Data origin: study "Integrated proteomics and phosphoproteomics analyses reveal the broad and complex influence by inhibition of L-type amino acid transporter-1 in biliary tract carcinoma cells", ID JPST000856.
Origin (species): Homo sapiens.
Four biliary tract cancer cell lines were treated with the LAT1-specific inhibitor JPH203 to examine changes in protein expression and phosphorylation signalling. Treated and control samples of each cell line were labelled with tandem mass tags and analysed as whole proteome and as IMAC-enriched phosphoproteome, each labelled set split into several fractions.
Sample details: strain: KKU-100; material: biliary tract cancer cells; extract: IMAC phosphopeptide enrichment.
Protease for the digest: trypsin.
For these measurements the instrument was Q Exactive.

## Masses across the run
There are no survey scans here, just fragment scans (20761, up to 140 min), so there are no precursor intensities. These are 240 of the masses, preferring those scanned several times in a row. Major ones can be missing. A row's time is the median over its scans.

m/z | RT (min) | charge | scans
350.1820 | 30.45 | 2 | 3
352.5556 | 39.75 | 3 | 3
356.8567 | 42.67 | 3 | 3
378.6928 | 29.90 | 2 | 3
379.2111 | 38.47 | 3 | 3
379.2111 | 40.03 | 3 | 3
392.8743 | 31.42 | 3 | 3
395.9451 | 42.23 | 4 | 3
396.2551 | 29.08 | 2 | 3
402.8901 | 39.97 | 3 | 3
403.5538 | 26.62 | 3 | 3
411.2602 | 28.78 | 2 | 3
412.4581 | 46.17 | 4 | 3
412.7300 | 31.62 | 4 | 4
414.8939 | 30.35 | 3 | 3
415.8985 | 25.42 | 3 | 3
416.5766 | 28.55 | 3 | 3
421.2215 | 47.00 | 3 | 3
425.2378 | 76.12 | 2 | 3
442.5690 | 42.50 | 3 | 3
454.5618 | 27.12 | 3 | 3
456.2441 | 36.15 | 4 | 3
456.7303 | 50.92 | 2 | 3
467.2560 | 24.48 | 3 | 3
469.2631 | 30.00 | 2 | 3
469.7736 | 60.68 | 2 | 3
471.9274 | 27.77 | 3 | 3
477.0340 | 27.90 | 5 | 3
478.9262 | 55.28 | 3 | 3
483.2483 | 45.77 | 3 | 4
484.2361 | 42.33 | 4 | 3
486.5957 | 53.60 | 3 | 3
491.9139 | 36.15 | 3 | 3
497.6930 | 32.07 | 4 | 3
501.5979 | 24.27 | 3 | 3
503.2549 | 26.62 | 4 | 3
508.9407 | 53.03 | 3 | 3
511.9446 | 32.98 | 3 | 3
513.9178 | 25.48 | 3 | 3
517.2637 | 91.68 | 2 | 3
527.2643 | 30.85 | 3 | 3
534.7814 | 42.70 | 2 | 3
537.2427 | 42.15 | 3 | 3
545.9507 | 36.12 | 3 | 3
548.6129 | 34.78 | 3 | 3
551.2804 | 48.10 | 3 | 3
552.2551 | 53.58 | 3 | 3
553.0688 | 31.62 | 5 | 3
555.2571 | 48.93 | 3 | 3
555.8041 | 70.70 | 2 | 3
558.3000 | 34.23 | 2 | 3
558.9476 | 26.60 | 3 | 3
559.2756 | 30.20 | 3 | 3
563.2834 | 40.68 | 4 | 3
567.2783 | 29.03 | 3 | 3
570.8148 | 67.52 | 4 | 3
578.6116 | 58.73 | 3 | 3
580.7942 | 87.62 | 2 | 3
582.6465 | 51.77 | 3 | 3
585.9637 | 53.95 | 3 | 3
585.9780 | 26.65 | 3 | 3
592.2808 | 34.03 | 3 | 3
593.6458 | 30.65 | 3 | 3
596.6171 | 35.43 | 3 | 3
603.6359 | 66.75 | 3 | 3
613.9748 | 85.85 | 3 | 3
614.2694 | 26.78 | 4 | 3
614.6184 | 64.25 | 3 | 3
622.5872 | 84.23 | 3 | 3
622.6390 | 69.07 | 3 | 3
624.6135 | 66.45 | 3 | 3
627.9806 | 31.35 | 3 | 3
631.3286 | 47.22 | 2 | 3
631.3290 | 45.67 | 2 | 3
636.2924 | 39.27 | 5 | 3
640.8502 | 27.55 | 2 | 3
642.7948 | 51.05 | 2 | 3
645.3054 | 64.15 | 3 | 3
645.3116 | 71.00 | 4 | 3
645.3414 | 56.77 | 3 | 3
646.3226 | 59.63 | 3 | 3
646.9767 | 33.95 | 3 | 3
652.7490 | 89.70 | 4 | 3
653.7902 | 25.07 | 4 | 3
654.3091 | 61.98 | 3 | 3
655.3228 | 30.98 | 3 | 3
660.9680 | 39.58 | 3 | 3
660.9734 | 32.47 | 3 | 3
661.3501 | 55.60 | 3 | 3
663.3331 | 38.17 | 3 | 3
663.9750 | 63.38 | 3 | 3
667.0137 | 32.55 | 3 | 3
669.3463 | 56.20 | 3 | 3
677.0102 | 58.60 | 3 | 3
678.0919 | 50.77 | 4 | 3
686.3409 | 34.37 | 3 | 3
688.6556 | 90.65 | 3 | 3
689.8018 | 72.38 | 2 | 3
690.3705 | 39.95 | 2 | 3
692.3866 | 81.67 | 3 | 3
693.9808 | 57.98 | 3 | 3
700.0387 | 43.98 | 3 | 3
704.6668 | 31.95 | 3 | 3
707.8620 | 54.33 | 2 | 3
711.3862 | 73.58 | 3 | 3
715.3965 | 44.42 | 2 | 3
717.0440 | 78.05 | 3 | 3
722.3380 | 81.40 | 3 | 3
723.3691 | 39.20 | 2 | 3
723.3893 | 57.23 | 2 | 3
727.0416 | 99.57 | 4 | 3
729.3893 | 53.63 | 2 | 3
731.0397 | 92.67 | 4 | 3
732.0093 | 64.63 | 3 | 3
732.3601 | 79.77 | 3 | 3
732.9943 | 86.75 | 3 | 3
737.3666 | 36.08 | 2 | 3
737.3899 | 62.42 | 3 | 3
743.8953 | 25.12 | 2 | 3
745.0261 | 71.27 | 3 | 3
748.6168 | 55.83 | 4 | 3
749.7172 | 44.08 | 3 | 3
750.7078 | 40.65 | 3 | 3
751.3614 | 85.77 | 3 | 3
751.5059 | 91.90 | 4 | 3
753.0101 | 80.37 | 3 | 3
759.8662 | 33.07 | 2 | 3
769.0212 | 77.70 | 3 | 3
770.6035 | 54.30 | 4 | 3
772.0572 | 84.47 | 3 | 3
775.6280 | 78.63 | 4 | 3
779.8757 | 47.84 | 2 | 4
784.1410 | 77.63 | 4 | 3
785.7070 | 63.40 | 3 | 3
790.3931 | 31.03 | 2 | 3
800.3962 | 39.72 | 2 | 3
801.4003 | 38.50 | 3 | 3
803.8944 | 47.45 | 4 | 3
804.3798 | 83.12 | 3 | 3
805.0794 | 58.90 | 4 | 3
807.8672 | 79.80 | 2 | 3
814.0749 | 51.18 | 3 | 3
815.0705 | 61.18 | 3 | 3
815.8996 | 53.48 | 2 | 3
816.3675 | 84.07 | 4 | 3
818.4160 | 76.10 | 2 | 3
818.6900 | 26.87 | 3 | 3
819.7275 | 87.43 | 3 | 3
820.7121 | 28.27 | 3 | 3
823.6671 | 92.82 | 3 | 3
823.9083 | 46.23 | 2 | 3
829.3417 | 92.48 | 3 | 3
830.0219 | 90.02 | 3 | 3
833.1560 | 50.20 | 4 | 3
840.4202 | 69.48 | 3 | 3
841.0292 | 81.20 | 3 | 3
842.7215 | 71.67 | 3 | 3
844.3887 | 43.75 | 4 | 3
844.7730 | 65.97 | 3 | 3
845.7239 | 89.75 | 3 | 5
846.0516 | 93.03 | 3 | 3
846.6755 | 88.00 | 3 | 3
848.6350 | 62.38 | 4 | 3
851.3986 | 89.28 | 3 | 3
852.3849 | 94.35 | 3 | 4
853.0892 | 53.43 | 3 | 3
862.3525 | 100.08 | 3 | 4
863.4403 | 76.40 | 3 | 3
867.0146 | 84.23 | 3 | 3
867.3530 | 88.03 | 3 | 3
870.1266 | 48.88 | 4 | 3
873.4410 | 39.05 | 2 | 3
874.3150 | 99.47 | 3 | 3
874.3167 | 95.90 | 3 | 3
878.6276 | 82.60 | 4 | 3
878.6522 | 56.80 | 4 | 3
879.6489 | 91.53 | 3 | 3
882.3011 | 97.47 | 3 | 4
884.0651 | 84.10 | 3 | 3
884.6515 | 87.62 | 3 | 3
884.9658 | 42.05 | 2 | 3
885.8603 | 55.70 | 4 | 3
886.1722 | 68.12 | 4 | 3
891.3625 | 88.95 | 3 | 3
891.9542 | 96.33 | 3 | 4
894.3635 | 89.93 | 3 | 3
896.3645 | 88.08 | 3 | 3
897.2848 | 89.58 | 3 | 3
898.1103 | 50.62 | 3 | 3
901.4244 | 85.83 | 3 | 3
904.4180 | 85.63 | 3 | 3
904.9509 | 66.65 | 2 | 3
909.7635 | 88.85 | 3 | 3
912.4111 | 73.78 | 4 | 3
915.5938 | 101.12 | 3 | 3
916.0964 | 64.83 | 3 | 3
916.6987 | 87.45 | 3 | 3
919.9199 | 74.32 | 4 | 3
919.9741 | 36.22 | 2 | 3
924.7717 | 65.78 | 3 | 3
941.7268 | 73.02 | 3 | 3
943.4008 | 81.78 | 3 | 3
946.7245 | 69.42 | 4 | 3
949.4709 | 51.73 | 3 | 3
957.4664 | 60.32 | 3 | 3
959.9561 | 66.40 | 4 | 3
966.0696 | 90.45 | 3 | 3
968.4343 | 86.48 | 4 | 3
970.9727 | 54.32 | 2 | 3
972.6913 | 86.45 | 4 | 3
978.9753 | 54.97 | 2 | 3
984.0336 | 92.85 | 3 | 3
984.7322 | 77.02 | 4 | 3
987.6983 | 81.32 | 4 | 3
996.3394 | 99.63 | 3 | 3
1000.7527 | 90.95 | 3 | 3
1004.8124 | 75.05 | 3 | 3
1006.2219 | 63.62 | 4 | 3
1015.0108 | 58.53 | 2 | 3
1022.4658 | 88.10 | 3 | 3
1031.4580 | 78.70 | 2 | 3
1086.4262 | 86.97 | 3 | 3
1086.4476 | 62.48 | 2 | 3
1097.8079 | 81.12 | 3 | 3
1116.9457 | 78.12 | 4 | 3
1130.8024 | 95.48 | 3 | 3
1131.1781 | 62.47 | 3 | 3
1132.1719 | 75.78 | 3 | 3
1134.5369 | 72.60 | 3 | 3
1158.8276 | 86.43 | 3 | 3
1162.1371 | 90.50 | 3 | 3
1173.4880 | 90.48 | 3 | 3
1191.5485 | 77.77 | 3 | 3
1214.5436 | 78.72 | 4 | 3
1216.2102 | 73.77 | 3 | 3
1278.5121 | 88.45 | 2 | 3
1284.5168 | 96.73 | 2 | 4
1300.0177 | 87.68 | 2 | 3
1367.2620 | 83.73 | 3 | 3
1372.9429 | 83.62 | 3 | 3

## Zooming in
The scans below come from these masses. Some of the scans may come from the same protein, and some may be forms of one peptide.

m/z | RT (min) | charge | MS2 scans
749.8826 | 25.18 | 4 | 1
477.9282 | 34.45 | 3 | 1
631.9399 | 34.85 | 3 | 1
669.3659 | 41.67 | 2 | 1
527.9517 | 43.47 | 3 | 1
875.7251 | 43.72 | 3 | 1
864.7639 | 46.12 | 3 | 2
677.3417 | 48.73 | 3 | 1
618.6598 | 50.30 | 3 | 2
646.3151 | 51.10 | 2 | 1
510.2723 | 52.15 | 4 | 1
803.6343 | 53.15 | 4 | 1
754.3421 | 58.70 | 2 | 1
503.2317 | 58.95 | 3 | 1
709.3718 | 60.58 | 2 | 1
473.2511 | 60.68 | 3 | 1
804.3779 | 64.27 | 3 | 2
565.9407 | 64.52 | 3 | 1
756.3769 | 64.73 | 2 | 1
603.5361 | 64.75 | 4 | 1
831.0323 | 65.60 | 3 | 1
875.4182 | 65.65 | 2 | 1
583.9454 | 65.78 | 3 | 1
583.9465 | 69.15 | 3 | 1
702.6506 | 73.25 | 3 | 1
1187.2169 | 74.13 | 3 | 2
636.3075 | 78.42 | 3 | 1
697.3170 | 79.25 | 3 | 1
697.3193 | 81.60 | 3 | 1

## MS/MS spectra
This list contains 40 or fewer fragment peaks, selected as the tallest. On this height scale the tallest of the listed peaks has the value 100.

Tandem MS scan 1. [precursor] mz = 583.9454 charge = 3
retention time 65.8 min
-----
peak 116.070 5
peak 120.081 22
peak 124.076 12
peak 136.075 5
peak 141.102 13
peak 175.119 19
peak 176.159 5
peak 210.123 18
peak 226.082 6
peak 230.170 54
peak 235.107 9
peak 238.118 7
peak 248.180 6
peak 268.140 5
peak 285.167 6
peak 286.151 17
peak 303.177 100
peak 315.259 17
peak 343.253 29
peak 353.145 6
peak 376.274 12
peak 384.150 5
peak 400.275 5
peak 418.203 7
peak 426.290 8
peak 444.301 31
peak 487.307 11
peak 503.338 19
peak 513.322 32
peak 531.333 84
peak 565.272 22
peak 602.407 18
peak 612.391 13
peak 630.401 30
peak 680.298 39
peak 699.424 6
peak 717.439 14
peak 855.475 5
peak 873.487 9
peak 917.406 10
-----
Sequence: (tmt)-LTSVSSS(ph)VDFDQR
Reliability: 55%
Competing matches: (tmt)-LTSVSS(ph)SVDFDQR - 40%; (tmt)-LTSVS(ph)SSVDFDQR - 5%
Positional isomers that this scan does not fully resolve.
What each peak is (top candidate): immonium F 120.081 | y1 175.119 | whole tag 230.170 | y2-H2O 285.167 | y2-NH3 286.151 | y2 303.177 | a1 315.259 | b1 343.253 | y3 418.203 | b2-H2O 426.290 | b2 444.301 | a3 503.338 | b3-H2O 513.322 | b3 531.333 | y4 565.272 | a4 602.407 | b4-H2O 612.391 | b4 630.401 | y5 680.298 | b5-H2O 699.424 | b5 717.439 | b7-H3PO4 873.487

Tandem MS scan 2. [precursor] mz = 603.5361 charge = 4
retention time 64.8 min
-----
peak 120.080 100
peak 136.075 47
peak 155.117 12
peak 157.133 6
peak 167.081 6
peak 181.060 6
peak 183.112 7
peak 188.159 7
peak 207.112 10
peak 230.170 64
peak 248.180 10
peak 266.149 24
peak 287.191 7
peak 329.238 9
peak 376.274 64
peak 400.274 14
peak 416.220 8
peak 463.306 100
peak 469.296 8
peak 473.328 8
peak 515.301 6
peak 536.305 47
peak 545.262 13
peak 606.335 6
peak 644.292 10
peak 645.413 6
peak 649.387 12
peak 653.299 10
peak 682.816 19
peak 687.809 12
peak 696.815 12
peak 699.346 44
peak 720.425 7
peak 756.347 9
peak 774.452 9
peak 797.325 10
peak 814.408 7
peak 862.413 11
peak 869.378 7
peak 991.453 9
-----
Sequence: (tmt)-GLC(cam)RDEEDTSFES(ph)LSK(tmt)
Reliability: 45%
Competing matches: (tmt)-GLC(cam)RDEEDTS(ph)FESLSK(tmt) - 30%; (tmt)-GLC(cam)RDEEDT(ph)SFESLSK(tmt) - 20%
Positional isomers that this scan does not fully resolve.
What each peak is (top candidate): immonium F 120.080 | whole tag 230.170 | b1 287.191 | y1 376.274 | b2 400.274 | b5++ 416.220 | y2 463.306 | b7++ 545.262 | b9-H2O++ 644.292 | y4-H3PO4 645.413 | b9++ 653.299 | b10-H2O++ 687.809 | b10++ 696.815 | y5-H3PO4 774.452 | b5-NH3 814.408 | b13-H3PO4++ 869.378

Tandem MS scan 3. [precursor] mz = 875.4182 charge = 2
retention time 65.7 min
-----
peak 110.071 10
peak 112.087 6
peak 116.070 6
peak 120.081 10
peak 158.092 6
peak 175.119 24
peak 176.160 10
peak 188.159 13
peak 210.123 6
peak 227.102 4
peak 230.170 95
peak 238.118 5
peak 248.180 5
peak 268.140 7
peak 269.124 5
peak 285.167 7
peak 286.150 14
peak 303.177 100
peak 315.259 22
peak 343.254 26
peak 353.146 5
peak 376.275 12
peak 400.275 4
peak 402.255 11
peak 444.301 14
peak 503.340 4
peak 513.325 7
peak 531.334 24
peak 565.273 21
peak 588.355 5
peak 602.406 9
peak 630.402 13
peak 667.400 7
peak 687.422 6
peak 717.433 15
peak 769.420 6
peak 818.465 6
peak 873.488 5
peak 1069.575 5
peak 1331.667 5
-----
Sequence: (tmt)-LTSVSSS(ph)VDFDQR
Reliability: 60%
Competing matches: (tmt)-LTSVSS(ph)SVDFDQR - 40%
Positional isomers that this scan does not fully resolve.
What each peak is (top candidate): immonium R-NH3 112.087 | immonium F 120.081 | y1-NH3 158.092 | y1 175.119 | whole tag 230.170 | y2-H2O 285.167 | y2-NH3 286.150 | y2 303.177 | a1 315.259 | b1 343.254 | b2 444.301 | a3 503.340 | b3-H2O 513.325 | b3 531.334 | y4 565.273 | a4 602.406 | b4 630.402 | b5 717.433 | b7-H3PO4 873.488

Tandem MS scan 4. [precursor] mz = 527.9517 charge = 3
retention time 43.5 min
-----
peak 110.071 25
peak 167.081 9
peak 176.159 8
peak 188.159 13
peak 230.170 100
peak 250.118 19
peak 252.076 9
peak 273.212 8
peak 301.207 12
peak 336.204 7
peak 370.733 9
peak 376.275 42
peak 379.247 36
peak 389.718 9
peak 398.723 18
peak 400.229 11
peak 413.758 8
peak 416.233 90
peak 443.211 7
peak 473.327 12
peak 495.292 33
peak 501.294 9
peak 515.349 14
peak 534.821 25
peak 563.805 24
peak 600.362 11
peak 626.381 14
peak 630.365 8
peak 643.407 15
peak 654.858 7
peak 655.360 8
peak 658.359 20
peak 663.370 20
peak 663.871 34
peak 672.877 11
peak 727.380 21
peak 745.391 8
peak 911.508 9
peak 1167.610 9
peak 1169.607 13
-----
Sequence: (tmt)-ADLES(ph)PQRK(tmt)
Reliability: 99%
Competing matches: n/a
What each peak is: whole tag 230.170 | a1 273.212 | b1 301.207 | y4-NH3++ 370.733 | y1 376.275 | y4++ 379.247 | y5-H3PO4++ 413.758 | b2 416.233 | prec-H3PO4+++ 495.292 | y2-NH3 515.349 | y7-H3PO4++ 534.821 | a4 630.365 | y3-NH3 643.407 | b4 658.359 | b5-H3PO4 727.380

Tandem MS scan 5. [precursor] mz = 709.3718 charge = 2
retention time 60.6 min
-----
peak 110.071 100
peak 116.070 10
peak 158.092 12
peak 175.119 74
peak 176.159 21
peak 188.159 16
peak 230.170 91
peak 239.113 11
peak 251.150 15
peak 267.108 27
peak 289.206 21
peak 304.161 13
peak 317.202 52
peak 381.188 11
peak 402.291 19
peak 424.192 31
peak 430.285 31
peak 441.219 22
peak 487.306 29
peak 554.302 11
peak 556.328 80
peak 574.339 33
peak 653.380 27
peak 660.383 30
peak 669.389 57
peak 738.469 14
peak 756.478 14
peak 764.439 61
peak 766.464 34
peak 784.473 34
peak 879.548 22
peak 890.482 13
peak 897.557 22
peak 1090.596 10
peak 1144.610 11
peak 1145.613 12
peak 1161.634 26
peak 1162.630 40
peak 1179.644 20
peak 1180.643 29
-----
Sequence: (tmt)-SLGS(ph)PLLHER
Reliability: 99%
Competing matches: n/a
What each peak is: immonium H 110.071 | y1-NH3 158.092 | y1 175.119 | whole tag 230.170 | int. HE-CO 239.113 | int. LH 251.150 | int. HE 267.108 | a1 289.206 | y2 304.161 | b1 317.202 | a2 402.291 | y3-NH3 424.192 | b2 430.285 | y3 441.219 | b3 487.306 | y4 554.302 | b4-H3PO4 556.328 | b5-H3PO4 653.380 | prec-H3PO4++ 660.383 | y6 764.439 | b6-H3PO4 766.464 | b7-H3PO4 879.548 | y8-H3PO4 890.482

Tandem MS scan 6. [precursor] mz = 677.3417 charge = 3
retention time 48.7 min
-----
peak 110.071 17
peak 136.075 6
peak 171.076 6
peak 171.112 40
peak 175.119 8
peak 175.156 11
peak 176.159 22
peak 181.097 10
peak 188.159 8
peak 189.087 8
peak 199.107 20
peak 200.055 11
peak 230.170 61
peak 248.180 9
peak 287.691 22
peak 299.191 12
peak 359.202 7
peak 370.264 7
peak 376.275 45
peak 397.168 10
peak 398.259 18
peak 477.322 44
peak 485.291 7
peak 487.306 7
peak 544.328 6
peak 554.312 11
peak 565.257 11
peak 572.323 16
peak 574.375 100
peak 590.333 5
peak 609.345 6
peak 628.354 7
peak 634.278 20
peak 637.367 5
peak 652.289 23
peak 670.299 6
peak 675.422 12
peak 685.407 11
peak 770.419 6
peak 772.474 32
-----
Sequence: (tmt)-S(ph)VSSPTSSNTPTPTK(tmt) picked at isotope +1
Reliability: 98%
Competing matches: n/a
What each peak is: int. TS-H2O 171.076 | int. PT-CO 171.112 | int. PT-H2O 181.097 | int. TS 189.087 | int. PT 199.107 | whole tag 230.170 | y3++ 287.691 | y1 376.275 | b1 397.168 | b2-H3PO4 398.259 | y2 477.322 | b3-H3PO4 485.291 | b3-H2O 565.257 | b4-H3PO4 572.323 | y3 574.375 | b4-H2O 652.289 | b4 670.299 | y4 675.422 | b6-H3PO4 770.419 | y5 772.474

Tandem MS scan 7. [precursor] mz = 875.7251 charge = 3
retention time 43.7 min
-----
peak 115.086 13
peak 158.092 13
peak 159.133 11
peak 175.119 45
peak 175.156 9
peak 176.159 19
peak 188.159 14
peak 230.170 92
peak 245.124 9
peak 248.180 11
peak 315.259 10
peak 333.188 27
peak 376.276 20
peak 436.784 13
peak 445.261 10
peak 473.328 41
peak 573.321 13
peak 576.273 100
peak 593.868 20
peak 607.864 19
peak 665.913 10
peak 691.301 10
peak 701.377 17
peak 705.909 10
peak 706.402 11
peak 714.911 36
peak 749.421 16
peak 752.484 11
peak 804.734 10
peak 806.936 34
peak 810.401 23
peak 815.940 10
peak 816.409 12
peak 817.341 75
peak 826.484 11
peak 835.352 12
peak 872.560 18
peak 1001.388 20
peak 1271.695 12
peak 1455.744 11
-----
Sequence: (tmt)-LK(tmt)GDRGEVDS(ph)N(deam)GS(ph)DGGEASR
Reliability: 90%
Competing matches: n/a
What each peak is: y1-NH3 158.092 | y1 175.119 | whole tag 230.170 | y2-NH3 245.124 | a1 315.259 | y3 333.188 | b4++ 436.784 | y6 576.273 | b7++ 607.864 | y7 691.301 | b9-H2O++ 705.909 | b9-NH3++ 706.402 | b9++ 714.911 | b10-H3PO4++ 749.421 | b11-H3PO4++ 806.936 | y9-H3PO4 817.341 | b4 872.560

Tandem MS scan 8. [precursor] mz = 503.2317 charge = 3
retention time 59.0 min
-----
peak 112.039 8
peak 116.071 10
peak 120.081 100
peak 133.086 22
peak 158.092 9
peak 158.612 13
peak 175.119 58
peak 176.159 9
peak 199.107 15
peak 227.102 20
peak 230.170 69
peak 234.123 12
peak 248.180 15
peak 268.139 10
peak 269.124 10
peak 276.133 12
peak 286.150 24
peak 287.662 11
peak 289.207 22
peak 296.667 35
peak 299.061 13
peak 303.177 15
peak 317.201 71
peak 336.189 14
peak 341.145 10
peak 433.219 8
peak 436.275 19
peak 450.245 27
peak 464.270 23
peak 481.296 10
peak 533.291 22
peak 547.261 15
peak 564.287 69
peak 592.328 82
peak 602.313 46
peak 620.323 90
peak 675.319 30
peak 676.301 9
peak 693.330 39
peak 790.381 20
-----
Sequence: (tmt)-SFS(ph)SPENFQR
Reliability: 55%
Competing matches: (tmt)-SFSS(ph)PENFQR - 45%
Positional isomers that this scan does not fully resolve.
What each peak is (top candidate): immonium F 120.081 | y1-NH3 158.092 | y1 175.119 | int. PE-CO 199.107 | int. PE 227.102 | whole tag 230.170 | int. FQ 276.133 | y2-NH3 286.150 | a1 289.207 | y2 303.177 | b1 317.201 | int. PEN 341.145 | y3-NH3 433.219 | a2 436.275 | y3 450.245 | b2 464.270 | b3-H3PO4 533.291 | y4-NH3 547.261 | y4 564.287 | b4-H3PO4 620.323 | y5-H2O 675.319 | y5-NH3 676.301 | y5 693.330 | y6 790.381

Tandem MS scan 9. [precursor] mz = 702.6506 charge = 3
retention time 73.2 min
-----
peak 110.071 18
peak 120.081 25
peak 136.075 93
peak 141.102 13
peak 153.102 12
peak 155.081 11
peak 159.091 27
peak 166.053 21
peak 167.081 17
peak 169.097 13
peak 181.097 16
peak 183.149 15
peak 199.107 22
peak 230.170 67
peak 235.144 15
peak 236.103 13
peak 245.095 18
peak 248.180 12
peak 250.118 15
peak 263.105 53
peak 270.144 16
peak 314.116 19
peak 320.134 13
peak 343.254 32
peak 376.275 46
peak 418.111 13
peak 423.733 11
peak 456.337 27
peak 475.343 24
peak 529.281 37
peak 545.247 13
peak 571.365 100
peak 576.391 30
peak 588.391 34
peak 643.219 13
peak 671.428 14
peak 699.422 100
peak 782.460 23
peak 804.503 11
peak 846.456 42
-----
Sequence: (tmt)-ILDQM(ox)PAT(ph)PSSPM(ox)YVD
Reliability: 40%
Competing matches: (tmt)-ILDQM(ox)PATPSS(ph)PM(ox)YVD - 30%; (tmt)-ILDQM(ox)PATPSSPM(ox)Y(ph)VD - 10%; (tmt)-ILDQM(ox)PATPS(ph)SPM(ox)YVD - 5%
Positional isomers that this scan does not fully resolve.
What each peak is (top candidate): immonium Y 136.075 | whole tag 230.170 | b1 343.254 | b2 456.337 | b3 571.365 | a4 671.428 | b4 699.422 | b5-CH4SO 782.460 | b5 846.456

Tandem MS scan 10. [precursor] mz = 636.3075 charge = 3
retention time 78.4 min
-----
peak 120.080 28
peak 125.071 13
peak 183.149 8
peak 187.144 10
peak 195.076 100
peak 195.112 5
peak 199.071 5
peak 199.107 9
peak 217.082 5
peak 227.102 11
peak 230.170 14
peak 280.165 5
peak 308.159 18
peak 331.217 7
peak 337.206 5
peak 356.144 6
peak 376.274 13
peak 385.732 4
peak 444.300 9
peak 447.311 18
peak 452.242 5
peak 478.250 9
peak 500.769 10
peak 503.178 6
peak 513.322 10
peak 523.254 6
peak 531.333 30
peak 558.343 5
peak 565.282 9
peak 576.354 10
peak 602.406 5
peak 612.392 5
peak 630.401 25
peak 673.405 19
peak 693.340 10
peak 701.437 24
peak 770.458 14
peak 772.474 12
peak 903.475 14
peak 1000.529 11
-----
Sequence: unknown

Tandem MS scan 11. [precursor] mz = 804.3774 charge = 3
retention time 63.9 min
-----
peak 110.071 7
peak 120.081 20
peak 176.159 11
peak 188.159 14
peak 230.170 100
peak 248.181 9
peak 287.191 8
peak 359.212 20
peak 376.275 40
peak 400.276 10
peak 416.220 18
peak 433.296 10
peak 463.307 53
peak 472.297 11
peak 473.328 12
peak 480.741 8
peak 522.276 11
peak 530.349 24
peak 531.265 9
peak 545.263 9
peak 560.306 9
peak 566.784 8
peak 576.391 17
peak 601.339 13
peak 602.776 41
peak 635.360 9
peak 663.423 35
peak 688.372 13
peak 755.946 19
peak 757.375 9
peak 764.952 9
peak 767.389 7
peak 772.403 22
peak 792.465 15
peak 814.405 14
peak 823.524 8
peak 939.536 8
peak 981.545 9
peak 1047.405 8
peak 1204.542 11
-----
Sequence: (tmt)-GLC(cam)RDEEDTS(ph)FESLSK(tmt)
Reliability: 70%
Competing matches: (tmt)-GLC(cam)RDEEDT(ph)SFESLSK(tmt) - 30%
Positional isomers that this scan does not fully resolve.
What each peak is (top candidate): immonium F 120.081 | whole tag 230.170 | b1 287.191 | y1 376.275 | b2 400.276 | b5++ 416.220 | y2 463.307 | b6++ 480.741 | b7++ 545.263 | b3 560.306 | y3 576.391 | b8++ 602.776 | y4 663.423 | y5 792.465 | b5-NH3 814.405 | y6 939.536 | b8 1204.542

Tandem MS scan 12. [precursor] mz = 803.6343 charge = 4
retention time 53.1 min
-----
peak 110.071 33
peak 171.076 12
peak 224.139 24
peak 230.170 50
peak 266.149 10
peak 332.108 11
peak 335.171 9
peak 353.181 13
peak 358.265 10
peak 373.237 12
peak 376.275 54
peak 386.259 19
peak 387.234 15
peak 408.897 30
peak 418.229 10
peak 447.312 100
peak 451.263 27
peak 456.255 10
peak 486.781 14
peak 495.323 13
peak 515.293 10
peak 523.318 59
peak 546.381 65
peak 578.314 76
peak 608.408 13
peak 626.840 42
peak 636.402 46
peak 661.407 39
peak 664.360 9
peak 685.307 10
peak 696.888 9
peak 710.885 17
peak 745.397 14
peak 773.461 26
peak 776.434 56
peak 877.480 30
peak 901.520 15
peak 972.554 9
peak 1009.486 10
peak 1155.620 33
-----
Sequence: (tmt)-GVHIHQAGGS(ph)PPASS(ph)TSSSSLTNDVAK(tmt) picked at isotope +1
Reliability: 35%
Competing matches: (tmt)-GVHIHQAGGS(ph)PPAS(ph)STSSSSLTNDVAK(tmt) picked at isotope +1 - 30%; (tmt)-GVHIHQAGGS(ph)PPASSTSSSSLT(ph)NDVAK(tmt) picked at isotope +1 - 5%; (tmt)-GVHIHQAGGS(ph)PPASSTS(ph)SSSLTNDVAK(tmt) picked at isotope +1 - 5%
Positional isomers that this scan does not fully resolve.
What each peak is (top candidate): immonium H 110.071 | whole tag 230.170 | int. PPA 266.149 | int. PPAS 353.181 | a2 358.265 | y1 376.275 | b2 386.259 | b5++ 387.234 | y2 447.312 | b6++ 451.263 | b7++ 486.781 | a3 495.323 | b8++ 515.293 | b3 523.318 | y3 546.381 | b10-H3PO4++ 578.314 | a4 608.408 | b11-H3PO4++ 626.840 | b4 636.402 | y4 661.407 | b13-H3PO4++ 710.885 | b5 773.461 | b6 901.520 | b7 972.554 | b10-H3PO4 1155.620

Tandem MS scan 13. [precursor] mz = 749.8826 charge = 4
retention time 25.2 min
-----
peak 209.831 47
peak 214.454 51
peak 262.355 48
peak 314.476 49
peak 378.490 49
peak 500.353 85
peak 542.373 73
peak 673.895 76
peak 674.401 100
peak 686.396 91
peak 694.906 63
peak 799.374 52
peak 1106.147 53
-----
Sequence: no confident match

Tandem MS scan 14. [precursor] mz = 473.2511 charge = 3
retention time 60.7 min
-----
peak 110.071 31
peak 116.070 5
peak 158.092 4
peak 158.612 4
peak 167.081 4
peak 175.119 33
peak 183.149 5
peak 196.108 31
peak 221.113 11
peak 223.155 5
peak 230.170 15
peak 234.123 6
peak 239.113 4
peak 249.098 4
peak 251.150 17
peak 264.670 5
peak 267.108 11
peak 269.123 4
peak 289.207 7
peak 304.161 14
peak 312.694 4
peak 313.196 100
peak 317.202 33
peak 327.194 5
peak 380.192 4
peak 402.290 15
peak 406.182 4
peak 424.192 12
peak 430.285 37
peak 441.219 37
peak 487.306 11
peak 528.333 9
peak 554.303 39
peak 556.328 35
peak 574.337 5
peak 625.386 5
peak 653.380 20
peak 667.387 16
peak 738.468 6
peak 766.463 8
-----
Same neutral mass as scan 5, at another charge and at about the same time. The peaks in common include that scan's b1, b2, b3, y1, y2, y3 and y4.
Sequence: (tmt)-SLGS(ph)PLLHER
Reliability: 99%
Competing matches: n/a
What each peak is: immonium H 110.071 | y1-NH3 158.092 | y1 175.119 | y3++ 221.113 | int. LH-CO 223.155 | whole tag 230.170 | int. HE-CO 239.113 | int. HE-H2O 249.098 | int. LH 251.150 | int. HE 267.108 | a1 289.207 | y2 304.161 | b1 317.202 | int. LHE 380.192 | a2 402.290 | y3-NH3 424.192 | b2 430.285 | y3 441.219 | b3 487.306 | y4 554.303 | b4-H3PO4 556.328 | b5-H3PO4 653.380 | y5 667.387 | b6-H3PO4 766.463

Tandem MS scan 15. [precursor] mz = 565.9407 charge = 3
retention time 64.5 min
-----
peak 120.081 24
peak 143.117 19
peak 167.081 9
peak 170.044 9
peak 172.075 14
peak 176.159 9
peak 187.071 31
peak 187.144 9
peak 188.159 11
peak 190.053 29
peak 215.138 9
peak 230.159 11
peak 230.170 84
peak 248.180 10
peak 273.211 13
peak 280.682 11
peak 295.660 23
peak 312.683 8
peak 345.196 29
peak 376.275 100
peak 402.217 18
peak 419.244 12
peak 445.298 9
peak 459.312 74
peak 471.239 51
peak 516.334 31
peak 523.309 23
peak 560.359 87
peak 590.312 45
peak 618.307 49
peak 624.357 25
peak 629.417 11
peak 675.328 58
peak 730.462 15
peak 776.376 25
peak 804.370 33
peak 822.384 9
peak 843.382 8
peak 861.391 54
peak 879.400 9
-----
Sequence: (tmt)-DGS(ph)FGEGLTM(ox)K(tmt)
Reliability: 99%
Competing matches: n/a
What each peak is: immonium F 120.081 | int. GE 187.071 | int. LT-CO 187.144 | int. LT 215.138 | whole tag 230.170 | y3-CH4SO++ 280.682 | y3++ 312.683 | b1 345.196 | y1 376.275 | b2 402.217 | y2-CH4SO 459.312 | b3-H3PO4 471.239 | y2 523.309 | y3-CH4SO 560.359 | b4-H3PO4 618.307 | y3 624.357 | b5-H3PO4 675.328 | y5-CH4SO 730.462 | b6-H3PO4 804.370 | b7-H3PO4 861.391

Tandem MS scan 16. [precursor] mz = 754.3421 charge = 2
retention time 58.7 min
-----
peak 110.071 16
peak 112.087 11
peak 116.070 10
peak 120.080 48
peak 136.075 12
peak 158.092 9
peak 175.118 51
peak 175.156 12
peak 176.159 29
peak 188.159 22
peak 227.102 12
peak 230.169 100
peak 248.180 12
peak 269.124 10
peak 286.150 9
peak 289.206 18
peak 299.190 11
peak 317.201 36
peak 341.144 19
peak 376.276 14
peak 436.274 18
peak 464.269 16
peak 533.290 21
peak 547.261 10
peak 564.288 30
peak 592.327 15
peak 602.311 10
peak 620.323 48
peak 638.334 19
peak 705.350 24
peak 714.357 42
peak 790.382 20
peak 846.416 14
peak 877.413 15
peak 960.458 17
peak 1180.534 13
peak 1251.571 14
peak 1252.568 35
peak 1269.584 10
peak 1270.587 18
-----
Sequence: (tmt)-SFS(ph)SPENFQR
Reliability: 95%
Competing matches: n/a
What each peak is: immonium R-NH3 112.087 | immonium F 120.080 | y1-NH3 158.092 | y1 175.118 | int. PE 227.102 | whole tag 230.169 | y2-NH3 286.150 | a1 289.206 | b1 317.201 | int. PEN 341.144 | a2 436.274 | b2 464.269 | b3-H3PO4 533.290 | y4-NH3 547.261 | y4 564.288 | b4-H3PO4 620.323 | prec-H3PO4++ 705.350 | y6 790.382 | b6-H3PO4 846.416 | y7 877.413 | b7-H3PO4 960.458

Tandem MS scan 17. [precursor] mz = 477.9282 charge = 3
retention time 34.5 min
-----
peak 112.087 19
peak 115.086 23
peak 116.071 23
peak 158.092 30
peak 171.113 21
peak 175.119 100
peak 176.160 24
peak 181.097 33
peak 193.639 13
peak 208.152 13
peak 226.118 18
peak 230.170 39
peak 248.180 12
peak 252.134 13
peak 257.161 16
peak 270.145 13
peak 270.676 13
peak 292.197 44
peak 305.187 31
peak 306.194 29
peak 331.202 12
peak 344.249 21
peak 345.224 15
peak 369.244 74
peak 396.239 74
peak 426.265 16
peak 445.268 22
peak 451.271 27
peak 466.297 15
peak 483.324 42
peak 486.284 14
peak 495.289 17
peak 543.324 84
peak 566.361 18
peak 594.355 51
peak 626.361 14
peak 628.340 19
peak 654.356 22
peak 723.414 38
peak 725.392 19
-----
Sequence: (tmt)-RPQPT(ph)PTAVR
Reliability: 99%
Competing matches: n/a
What each peak is: immonium R-NH3 112.087 | y1-NH3 158.092 | int. AV 171.113 | y1 175.119 | b1++ 193.639 | int. PQ 226.118 | whole tag 230.170 | int. PTA-H2O 252.134 | y2-NH3 257.161 | int. PTA 270.145 | b3++ 306.194 | y3 345.224 | b5-H3PO4++ 396.239 | prec-H3PO4+++ 445.268 | b2-NH3 466.297 | b2 483.324 | b7-H3PO4++ 495.289 | y5 543.324 | b3-NH3 594.355 | y6-H3PO4 626.361 | y7-H3PO4 723.414

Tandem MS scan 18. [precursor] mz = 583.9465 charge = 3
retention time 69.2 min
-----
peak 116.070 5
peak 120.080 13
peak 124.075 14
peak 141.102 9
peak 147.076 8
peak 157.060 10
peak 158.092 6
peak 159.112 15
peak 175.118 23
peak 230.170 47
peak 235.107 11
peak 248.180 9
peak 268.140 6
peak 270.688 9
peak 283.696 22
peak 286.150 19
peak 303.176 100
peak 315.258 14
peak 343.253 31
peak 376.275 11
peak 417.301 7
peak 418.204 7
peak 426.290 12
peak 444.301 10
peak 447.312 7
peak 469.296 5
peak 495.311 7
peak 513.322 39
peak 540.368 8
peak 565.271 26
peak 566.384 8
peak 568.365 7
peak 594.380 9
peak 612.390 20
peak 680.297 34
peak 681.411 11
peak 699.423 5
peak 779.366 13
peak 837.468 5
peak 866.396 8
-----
Sequence: (tmt)-LTS(ph)VSSSVDFDQR
Reliability: 75%
Competing matches: (tmt)-LTSVS(ph)SSVDFDQR - 10%; (tmt)-LTSVSS(ph)SVDFDQR - 5%
Positional isomers that this scan does not fully resolve.
What each peak is (top candidate): immonium F 120.080 | y1-NH3 158.092 | y1 175.118 | whole tag 230.170 | y2-NH3 286.150 | y2 303.176 | a1 315.258 | b1 343.253 | y3 418.204 | b2-H2O 426.290 | b2 444.301 | b3-H3PO4 513.322 | y4 565.271 | b4-H3PO4 612.390 | y5 680.297 | b5-H3PO4 699.423 | y6 779.366 | y7 866.396

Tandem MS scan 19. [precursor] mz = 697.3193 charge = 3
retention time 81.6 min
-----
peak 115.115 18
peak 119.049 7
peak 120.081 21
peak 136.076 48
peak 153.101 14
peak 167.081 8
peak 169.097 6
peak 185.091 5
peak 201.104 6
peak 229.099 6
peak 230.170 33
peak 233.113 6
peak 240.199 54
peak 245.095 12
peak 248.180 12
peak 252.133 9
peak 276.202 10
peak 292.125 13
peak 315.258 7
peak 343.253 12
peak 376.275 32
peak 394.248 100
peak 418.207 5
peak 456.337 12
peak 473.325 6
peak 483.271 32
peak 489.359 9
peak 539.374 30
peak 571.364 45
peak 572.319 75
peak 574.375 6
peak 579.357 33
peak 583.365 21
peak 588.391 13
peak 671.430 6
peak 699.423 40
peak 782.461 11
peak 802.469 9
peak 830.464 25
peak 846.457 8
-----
Sequence: (tmt)-ILDQMPAT(ph)PSSPM(ox)YVD
Reliability: 30%
Competing matches: (tmt)-ILDQMPATPSS(ph)PM(ox)YVD - 25%; (tmt)-ILDQM(ox)PAT(ph)PSSPMYVD - 25%; (tmt)-ILDQMPATPSSPM(ox)Y(ph)VD - 5%
Positional isomers that this scan does not fully resolve.
What each peak is (top candidate): immonium Y 136.076 | whole tag 230.170 | y2 233.113 | a1 315.258 | b1 343.253 | b2 456.337 | b3 571.364 | a4 671.430 | b4 699.423 | a5 802.469 | b5 830.464

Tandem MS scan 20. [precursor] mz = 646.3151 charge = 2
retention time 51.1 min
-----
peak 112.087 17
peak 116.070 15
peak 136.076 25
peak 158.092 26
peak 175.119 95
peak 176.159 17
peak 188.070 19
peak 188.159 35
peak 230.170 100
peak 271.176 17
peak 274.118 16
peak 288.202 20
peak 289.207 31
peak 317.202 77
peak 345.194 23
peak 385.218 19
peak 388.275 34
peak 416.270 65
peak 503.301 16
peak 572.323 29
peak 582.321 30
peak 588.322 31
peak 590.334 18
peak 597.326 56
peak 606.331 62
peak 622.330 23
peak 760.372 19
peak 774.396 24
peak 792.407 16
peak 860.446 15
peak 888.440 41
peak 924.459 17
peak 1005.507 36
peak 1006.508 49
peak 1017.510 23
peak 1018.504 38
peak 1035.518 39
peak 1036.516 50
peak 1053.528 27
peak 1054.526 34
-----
Sequence: (tmt)-SVSS(ph)YGNIR
Reliability: 95%
Competing matches: n/a
What each peak is: immonium R-NH3 112.087 | immonium Y 136.076 | y1-NH3 158.092 | y1 175.119 | whole tag 230.170 | y2-NH3 271.176 | y2 288.202 | a1 289.207 | b1 317.202 | y3-NH3 385.218 | a2 388.275 | b2 416.270 | b3 503.301 | b4-H3PO4 572.323 | prec-H3PO4++ 597.326 | y5 622.330 | b6-H3PO4 792.407

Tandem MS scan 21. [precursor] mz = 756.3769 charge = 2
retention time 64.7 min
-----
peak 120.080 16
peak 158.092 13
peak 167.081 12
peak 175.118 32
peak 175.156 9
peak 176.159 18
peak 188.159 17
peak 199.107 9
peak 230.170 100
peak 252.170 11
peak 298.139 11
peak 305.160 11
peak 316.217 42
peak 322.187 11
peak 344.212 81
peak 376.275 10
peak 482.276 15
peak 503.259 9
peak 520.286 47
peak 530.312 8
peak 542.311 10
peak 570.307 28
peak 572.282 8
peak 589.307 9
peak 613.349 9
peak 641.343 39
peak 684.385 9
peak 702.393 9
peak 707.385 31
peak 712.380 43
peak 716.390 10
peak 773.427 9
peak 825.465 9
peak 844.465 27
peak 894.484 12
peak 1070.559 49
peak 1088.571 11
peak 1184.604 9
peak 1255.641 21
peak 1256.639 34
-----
Sequence: (tmt)-NPEAALS(ph)PTFR
Reliability: 99%
Competing matches: n/a
What each peak is: immonium F 120.080 | y1-NH3 158.092 | y1 175.118 | int. PT 199.107 | whole tag 230.170 | int. PEA 298.139 | y2-NH3 305.160 | a1 316.217 | y2 322.187 | b1 344.212 | y4-NH3 503.259 | y4 520.286 | a3 542.311 | b3 570.307 | y5-H3PO4 589.307 | a4 613.349 | b4 641.343 | a5 684.385 | y6-H3PO4 702.393 | prec-H3PO4++ 707.385 | b5 712.380 | y7-H3PO4 773.427 | b6 825.465 | y8-H3PO4 844.465 | b7-H3PO4 894.484 | y10-H3PO4 1070.559

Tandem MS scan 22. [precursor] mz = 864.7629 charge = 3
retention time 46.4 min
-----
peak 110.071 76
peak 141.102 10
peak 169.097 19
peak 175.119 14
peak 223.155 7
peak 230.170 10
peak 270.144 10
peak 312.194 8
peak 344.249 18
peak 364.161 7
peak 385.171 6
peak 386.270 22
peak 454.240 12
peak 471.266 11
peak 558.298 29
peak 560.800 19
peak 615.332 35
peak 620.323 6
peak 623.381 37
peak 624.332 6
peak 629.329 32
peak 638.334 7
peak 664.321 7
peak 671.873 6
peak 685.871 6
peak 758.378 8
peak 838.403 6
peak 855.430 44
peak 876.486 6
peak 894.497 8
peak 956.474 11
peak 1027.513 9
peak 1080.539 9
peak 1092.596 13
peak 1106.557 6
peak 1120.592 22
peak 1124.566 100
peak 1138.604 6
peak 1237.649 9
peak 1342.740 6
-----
Sequence: (tmt)-RPAS(ph)PSSPEHLPATPAESPAQR
Reliability: 98%
Competing matches: n/a
What each peak is: immonium H 110.071 | int. PA-CO 141.102 | int. PA 169.097 | y1 175.119 | whole tag 230.170 | int. PAT 270.144 | b4-H3PO4++ 312.194 | int. PEH 364.161 | int. PAES 385.171 | b1 386.270 | y4-NH3 454.240 | y4 471.266 | y5 558.298 | b9-H3PO4++ 560.800 | b4-H3PO4 623.381 | b10-H3PO4++ 629.329 | b11-H3PO4++ 685.871 | y7 758.378 | y8-NH3 838.403 | y8 855.430 | b7-H3PO4 894.497 | y9 956.474 | y10 1027.513 | y11-H2O 1106.557 | b9-H3PO4 1120.592 | y11 1124.566 | y12 1237.649

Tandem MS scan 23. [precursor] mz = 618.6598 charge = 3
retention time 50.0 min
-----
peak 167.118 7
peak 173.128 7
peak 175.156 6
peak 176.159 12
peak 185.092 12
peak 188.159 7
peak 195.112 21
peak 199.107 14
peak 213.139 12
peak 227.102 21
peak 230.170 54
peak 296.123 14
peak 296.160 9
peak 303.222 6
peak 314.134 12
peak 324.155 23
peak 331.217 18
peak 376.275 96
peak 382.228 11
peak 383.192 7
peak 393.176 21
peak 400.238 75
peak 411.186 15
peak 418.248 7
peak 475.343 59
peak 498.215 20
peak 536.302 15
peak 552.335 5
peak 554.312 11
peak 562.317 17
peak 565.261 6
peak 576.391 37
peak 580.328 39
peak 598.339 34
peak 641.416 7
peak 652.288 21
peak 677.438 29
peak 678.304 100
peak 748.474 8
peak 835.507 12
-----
Sequence: (tmt)-TS(ph)PTPPESATTVK(tmt)
Reliability: 85%
Competing matches: (tmt)-TSPT(ph)PPESATTVK(tmt) - 10%
Positional isomers that this scan does not fully resolve.
What each peak is (top candidate): int. PP-CO 167.118 | int. PP 195.112 | int. PT 199.107 | int. PE 227.102 | whole tag 230.170 | int. PES-H2O 296.123 | int. PTP 296.160 | a1 303.222 | int. PES 314.134 | int. PPE 324.155 | b1 331.217 | y1 376.275 | b2-H3PO4 400.238 | int. PPES 411.186 | y2 475.343 | b2 498.215 | y3 576.391 | b4-H3PO4 598.339 | y4 677.438 | b4-H2O 678.304 | y5 748.474 | y6 835.507

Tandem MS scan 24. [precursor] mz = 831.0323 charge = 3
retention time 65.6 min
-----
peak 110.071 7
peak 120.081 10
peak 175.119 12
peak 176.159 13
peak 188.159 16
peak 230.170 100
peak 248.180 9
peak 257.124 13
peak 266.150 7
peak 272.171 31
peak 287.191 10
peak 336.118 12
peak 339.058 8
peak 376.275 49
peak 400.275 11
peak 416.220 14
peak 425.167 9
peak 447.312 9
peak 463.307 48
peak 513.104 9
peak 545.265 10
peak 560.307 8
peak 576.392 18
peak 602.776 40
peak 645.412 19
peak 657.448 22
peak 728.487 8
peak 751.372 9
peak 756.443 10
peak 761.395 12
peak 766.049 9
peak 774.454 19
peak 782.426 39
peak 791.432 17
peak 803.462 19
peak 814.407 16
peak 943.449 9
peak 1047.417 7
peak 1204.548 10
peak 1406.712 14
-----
Sequence: (tmt)-GLC(cam)RDEEDTS(ph)FES(ph)LSK(tmt)
Reliability: 50%
Competing matches: (tmt)-GLC(cam)RDEEDT(ph)SFES(ph)LSK(tmt) - 45%
Positional isomers that this scan does not fully resolve.
What each peak is (top candidate): immonium F 120.081 | whole tag 230.170 | b1 287.191 | y1 376.275 | b2 400.275 | b5++ 416.220 | y2 463.307 | b7++ 545.265 | b3 560.307 | y3 576.392 | b8++ 602.776 | y4-H3PO4 645.412 | y5-H3PO4 774.454 | b5-NH3 814.407 | b6-NH3 943.449 | b8 1204.548

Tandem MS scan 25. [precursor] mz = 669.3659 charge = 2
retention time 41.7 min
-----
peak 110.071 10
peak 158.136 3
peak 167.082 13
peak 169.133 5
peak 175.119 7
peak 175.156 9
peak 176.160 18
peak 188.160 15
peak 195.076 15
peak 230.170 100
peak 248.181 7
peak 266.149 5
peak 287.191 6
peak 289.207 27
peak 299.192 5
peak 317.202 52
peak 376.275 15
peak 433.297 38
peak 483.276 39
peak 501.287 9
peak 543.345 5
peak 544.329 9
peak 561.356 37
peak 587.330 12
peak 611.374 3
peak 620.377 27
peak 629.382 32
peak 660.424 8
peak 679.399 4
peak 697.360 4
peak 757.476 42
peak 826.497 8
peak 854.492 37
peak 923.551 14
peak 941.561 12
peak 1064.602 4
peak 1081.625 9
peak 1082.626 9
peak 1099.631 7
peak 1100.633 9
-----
Sequence: (tmt)-SPS(ph)PVQGK(tmt)
Reliability: 98%
Competing matches: n/a
What each peak is: whole tag 230.170 | a1 289.207 | b1 317.202 | y1 376.275 | y2 433.297 | b3-H3PO4 483.276 | y3-H2O 543.345 | y3-NH3 544.329 | y3 561.356 | prec-H3PO4++ 620.377 | y4 660.424 | b5-H3PO4 679.399 | y5 757.476 | y6-H3PO4 826.497 | y7-H3PO4 923.551

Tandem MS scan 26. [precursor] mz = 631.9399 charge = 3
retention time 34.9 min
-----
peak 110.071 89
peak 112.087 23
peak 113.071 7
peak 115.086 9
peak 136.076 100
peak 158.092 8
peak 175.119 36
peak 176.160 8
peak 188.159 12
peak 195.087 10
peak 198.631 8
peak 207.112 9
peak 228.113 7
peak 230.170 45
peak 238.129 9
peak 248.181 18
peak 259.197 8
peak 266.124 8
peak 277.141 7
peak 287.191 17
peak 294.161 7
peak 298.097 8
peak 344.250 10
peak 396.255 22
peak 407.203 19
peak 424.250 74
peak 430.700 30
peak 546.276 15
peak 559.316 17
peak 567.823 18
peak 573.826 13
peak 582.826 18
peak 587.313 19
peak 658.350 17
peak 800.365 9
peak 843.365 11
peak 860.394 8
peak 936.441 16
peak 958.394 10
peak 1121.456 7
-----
Sequence: (tmt)-GHYAYDC(cam)HRYS(ph)R
Reliability: 99%
Competing matches: n/a
What each peak is: immonium H 110.071 | immonium R-NH3 112.087 | immonium Y 136.076 | y1-NH3 158.092 | y1 175.119 | whole tag 230.170 | a1 259.197 | b1 287.191 | b3++ 294.161 | int. C(cam)H 298.097 | a2 396.255 | y3-H3PO4 407.203 | b2 424.250 | y6-H3PO4++ 430.700 | a3 559.316 | b3 587.313 | b4 658.350 | y6-H3PO4 860.394 | b6 936.441

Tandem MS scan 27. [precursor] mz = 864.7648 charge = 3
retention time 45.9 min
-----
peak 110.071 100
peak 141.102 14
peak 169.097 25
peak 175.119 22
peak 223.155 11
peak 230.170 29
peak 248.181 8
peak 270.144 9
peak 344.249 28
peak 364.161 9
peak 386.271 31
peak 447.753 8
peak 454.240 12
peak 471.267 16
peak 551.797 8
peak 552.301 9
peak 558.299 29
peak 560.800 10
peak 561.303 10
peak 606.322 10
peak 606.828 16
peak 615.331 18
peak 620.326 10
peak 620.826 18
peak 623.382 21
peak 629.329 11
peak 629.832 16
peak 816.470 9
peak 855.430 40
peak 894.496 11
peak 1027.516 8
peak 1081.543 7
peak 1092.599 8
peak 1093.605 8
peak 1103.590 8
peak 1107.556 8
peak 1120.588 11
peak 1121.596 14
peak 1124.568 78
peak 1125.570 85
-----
Same precursor as scan 22. Shared peaks include that scan's b1, y1, y4, y5, y8, y10 and y11.
Sequence: (tmt)-RPAS(ph)PSSPEHLPATPAESPAQR
Reliability: 70%
Competing matches: (tmt)-RPASPSS(ph)PEHLPATPAESPAQR - 20%; (tmt)-RPASPS(ph)SPEHLPATPAESPAQR - 5%
Positional isomers that this scan does not fully resolve.
What each peak is (top candidate): immonium H 110.071 | int. PA-CO 141.102 | int. PA 169.097 | y1 175.119 | whole tag 230.170 | int. PAT 270.144 | int. PEH 364.161 | b1 386.271 | b7-H3PO4++ 447.753 | y4-NH3 454.240 | y4 471.267 | y5 558.299 | b9-H3PO4++ 560.800 | b9-H3PO4++ M+1 561.303 | b4-H3PO4 623.382 | b10-H3PO4++ 629.329 | b10-H3PO4++ M+1 629.832 | y8 855.430 | b7-H3PO4 894.496 | y10 1027.516 | b9-H3PO4 1120.588 | b9-H3PO4 M+1 1121.596 | y11 1124.568 | y11 M+1 1125.570

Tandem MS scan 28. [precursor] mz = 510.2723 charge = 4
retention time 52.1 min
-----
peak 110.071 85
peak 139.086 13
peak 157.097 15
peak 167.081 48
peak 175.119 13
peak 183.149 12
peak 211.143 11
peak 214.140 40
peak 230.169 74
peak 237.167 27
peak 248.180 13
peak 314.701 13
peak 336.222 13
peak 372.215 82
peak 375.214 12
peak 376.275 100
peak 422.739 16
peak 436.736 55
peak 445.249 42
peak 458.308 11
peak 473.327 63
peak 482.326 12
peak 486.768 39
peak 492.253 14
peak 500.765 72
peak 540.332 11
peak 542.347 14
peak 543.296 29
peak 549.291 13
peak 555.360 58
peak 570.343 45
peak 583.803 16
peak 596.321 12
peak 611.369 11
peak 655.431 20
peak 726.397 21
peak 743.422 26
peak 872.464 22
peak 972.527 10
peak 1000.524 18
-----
Sequence: (tmt)-RLEDEQPSTLS(ph)PK(tmt)
Reliability: 98%
Competing matches: n/a
What each peak is: whole tag 230.169 | y2++ 237.167 | b3++ 314.701 | b4++ 372.215 | y1 376.275 | b5++ 436.736 | y2 473.327 | b2-NH3 482.326 | b6-NH3++ 492.253 | b6++ 500.765 | y3-H3PO4 542.347 | b7++ 549.291 | y8++ 583.803 | b3-NH3 611.369 | y4-H3PO4 655.431 | b4-NH3 726.397 | b4 743.422 | b5 872.464 | a6 972.527 | b6 1000.524

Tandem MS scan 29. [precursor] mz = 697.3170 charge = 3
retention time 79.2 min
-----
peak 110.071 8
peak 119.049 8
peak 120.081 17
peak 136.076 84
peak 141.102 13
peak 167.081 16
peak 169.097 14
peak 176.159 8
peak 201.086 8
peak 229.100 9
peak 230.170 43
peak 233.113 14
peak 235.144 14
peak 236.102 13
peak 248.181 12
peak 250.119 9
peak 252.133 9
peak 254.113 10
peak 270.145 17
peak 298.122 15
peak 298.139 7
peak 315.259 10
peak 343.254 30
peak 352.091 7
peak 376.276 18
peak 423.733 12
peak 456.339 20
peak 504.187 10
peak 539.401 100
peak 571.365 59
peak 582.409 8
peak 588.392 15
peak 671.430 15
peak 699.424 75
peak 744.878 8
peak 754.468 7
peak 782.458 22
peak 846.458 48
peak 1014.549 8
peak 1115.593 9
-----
Sequence: (tmt)-ILDQM(ox)PATPSS(ph)PMYVD
Reliability: 60%
Competing matches: (tmt)-ILDQM(ox)PATPSSPMY(ph)VD - 15%; (tmt)-ILDQM(ox)PATPS(ph)SPMYVD - 15%
Positional isomers that this scan does not fully resolve.
What each peak is (top candidate): immonium Y 136.076 | int. PA-CO 141.102 | int. PA 169.097 | int. PM 229.100 | whole tag 230.170 | y2 233.113 | int. PAT-H2O 252.133 | int. PAT 270.145 | a1 315.259 | b1 343.254 | int. PSS(ph) 352.091 | b2 456.339 | b3 571.365 | a4 671.430 | b4 699.424 | b5-CH4SO 782.458 | b5 846.458 | b7 1014.549 | b8 1115.593

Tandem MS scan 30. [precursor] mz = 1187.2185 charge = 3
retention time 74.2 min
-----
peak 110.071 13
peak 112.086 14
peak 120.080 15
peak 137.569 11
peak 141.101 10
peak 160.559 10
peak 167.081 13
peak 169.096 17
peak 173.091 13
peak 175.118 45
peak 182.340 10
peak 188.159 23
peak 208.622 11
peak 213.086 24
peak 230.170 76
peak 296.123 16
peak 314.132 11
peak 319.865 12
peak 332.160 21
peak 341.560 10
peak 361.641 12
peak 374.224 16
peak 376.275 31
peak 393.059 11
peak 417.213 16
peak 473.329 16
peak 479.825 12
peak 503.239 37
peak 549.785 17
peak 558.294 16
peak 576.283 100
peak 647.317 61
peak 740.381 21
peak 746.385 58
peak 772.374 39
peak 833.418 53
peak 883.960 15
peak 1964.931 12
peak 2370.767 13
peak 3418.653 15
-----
Sequence: (tmt)-GSSDAVSPDTFTAEVSSDAVPDVRS(ph)PATPAC(cam)R picked at isotope +1
Reliability: 70%
Competing matches: (tmt)-GSSDAVSPDT(ph)FTAEVSSDAVPDVRSPATPAC(cam)R picked at isotope +1 - 10%
Positional isomers that this scan does not fully resolve.
What each peak is (top candidate): immonium R-NH3 112.086 | immonium F 120.080 | int. PA-CO 141.101 | int. PA 169.096 | int. TA 173.091 | y1 175.118 | int. PD 213.086 | whole tag 230.170 | int. PDT-H2O 296.123 | int. PDT 314.132 | b2 374.224 | y4 503.239 | b4 576.283 | b5 647.317 | b6 746.385 | y7 772.374 | b7 833.418

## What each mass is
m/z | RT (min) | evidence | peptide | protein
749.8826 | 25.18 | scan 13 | unlabelled | -
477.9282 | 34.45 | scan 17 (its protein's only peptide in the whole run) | (tmt)-RPQPT(ph)PTAVR | KCTD15 (rests on one peptide)
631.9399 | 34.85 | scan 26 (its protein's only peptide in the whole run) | (tmt)-GHYAYDC(cam)HRYS(ph)R | SRSF7 (rests on one peptide)
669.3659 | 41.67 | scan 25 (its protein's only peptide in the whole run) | (tmt)-SPS(ph)PVQGK(tmt) | ZFP91 (rests on one peptide)
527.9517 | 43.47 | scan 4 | (tmt)-ADLES(ph)PQRK(tmt) | KLF13
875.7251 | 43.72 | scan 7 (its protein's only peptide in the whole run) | (tmt)-LK(tmt)GDRGEVDS(ph)N(deam)GS(ph)DGGEASR | KDM3B (rests on one peptide)
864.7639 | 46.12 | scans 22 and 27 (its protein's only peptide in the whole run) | (tmt)-RPAS(ph)PSSPEHLPATPAESPAQR | SUDS3 (rests on one peptide)
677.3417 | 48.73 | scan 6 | (tmt)-S(ph)VSSPTSSNTPTPTK(tmt) picked at isotope +1 | SPECC1
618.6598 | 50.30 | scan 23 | (tmt)-TS(ph)PTPPESATTVK(tmt) (site uncertain) | SPECC1
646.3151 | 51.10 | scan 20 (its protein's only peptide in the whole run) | (tmt)-SVSS(ph)YGNIR | RPTOR (rests on one peptide)
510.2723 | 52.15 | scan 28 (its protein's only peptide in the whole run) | (tmt)-RLEDEQPSTLS(ph)PK(tmt) | KCNMA1 (rests on one peptide)
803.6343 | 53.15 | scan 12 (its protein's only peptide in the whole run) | (tmt)-GVHIHQAGGS(ph)PPASS(ph)TSSSSLTNDVAK(tmt) picked at isotope +1 (only a guess) | RPTOR, if the peptide is right (rests on one peptide)
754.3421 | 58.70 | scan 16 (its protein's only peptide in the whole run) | (tmt)-SFS(ph)SPENFQR | RBM7 (rests on one peptide)
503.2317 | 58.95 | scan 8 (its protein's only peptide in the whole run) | (tmt)-SFS(ph)SPENFQR (site uncertain) | RBM7 (rests on one peptide)
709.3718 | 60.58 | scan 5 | (tmt)-SLGS(ph)PLLHER | TANK
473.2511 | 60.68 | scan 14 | (tmt)-SLGS(ph)PLLHER | TANK
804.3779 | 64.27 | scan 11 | (tmt)-GLC(cam)RDEEDTS(ph)FESLSK(tmt) (site uncertain) | TANK
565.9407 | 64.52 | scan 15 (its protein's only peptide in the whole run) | (tmt)-DGS(ph)FGEGLTM(ox)K(tmt) | TTC7A (rests on one peptide)
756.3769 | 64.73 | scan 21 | (tmt)-NPEAALS(ph)PTFR | METTL3
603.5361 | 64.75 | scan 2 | (tmt)-GLC(cam)RDEEDTSFES(ph)LSK(tmt) (site uncertain) | TANK
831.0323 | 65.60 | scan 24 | (tmt)-GLC(cam)RDEEDTS(ph)FES(ph)LSK(tmt) (site uncertain) | TANK
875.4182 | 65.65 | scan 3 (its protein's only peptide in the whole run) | (tmt)-LTSVSSS(ph)VDFDQR (site uncertain) | TMEM63B (rests on one peptide)
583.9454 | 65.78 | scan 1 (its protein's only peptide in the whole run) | (tmt)-LTSVSSS(ph)VDFDQR (site uncertain) | TMEM63B (rests on one peptide)
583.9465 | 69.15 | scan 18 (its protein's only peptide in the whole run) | (tmt)-LTS(ph)VSSSVDFDQR (site uncertain) | TMEM63B (rests on one peptide)
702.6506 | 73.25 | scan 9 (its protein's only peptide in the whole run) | (tmt)-ILDQM(ox)PAT(ph)PSSPM(ox)YVD (site uncertain) | MAP2K4 (rests on one peptide)
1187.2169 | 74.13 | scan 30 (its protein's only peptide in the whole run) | (tmt)-GSSDAVSPDTFTAEVSSDAVPDVRS(ph)PATPAC(cam)R picked at isotope +1 (uncertain) | CDCA2, if the peptide is right (rests on one peptide)
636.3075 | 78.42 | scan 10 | unlabelled | -
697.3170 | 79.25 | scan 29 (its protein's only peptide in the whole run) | (tmt)-ILDQM(ox)PATPSS(ph)PMYVD (site uncertain) | MAP2K4 (rests on one peptide)
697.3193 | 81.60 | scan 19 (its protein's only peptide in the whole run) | (tmt)-ILDQMPAT(ph)PSSPM(ox)YVD (site uncertain) | MAP2K4 (rests on one peptide)

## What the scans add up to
- Scans 2, 5, 11, 14 and 24: 2 peptides of TRAF family member-associated NF-kappa-B activator (TANK, Q92844). These scans cover residues 126-135 and 216-231 of its 425 residues.
- Scans 6 and 23: 2 peptides of Cytospin-B (SPECC1, Q5M775). These scans cover residues 131-145 and 809-821 of its 1068 residues.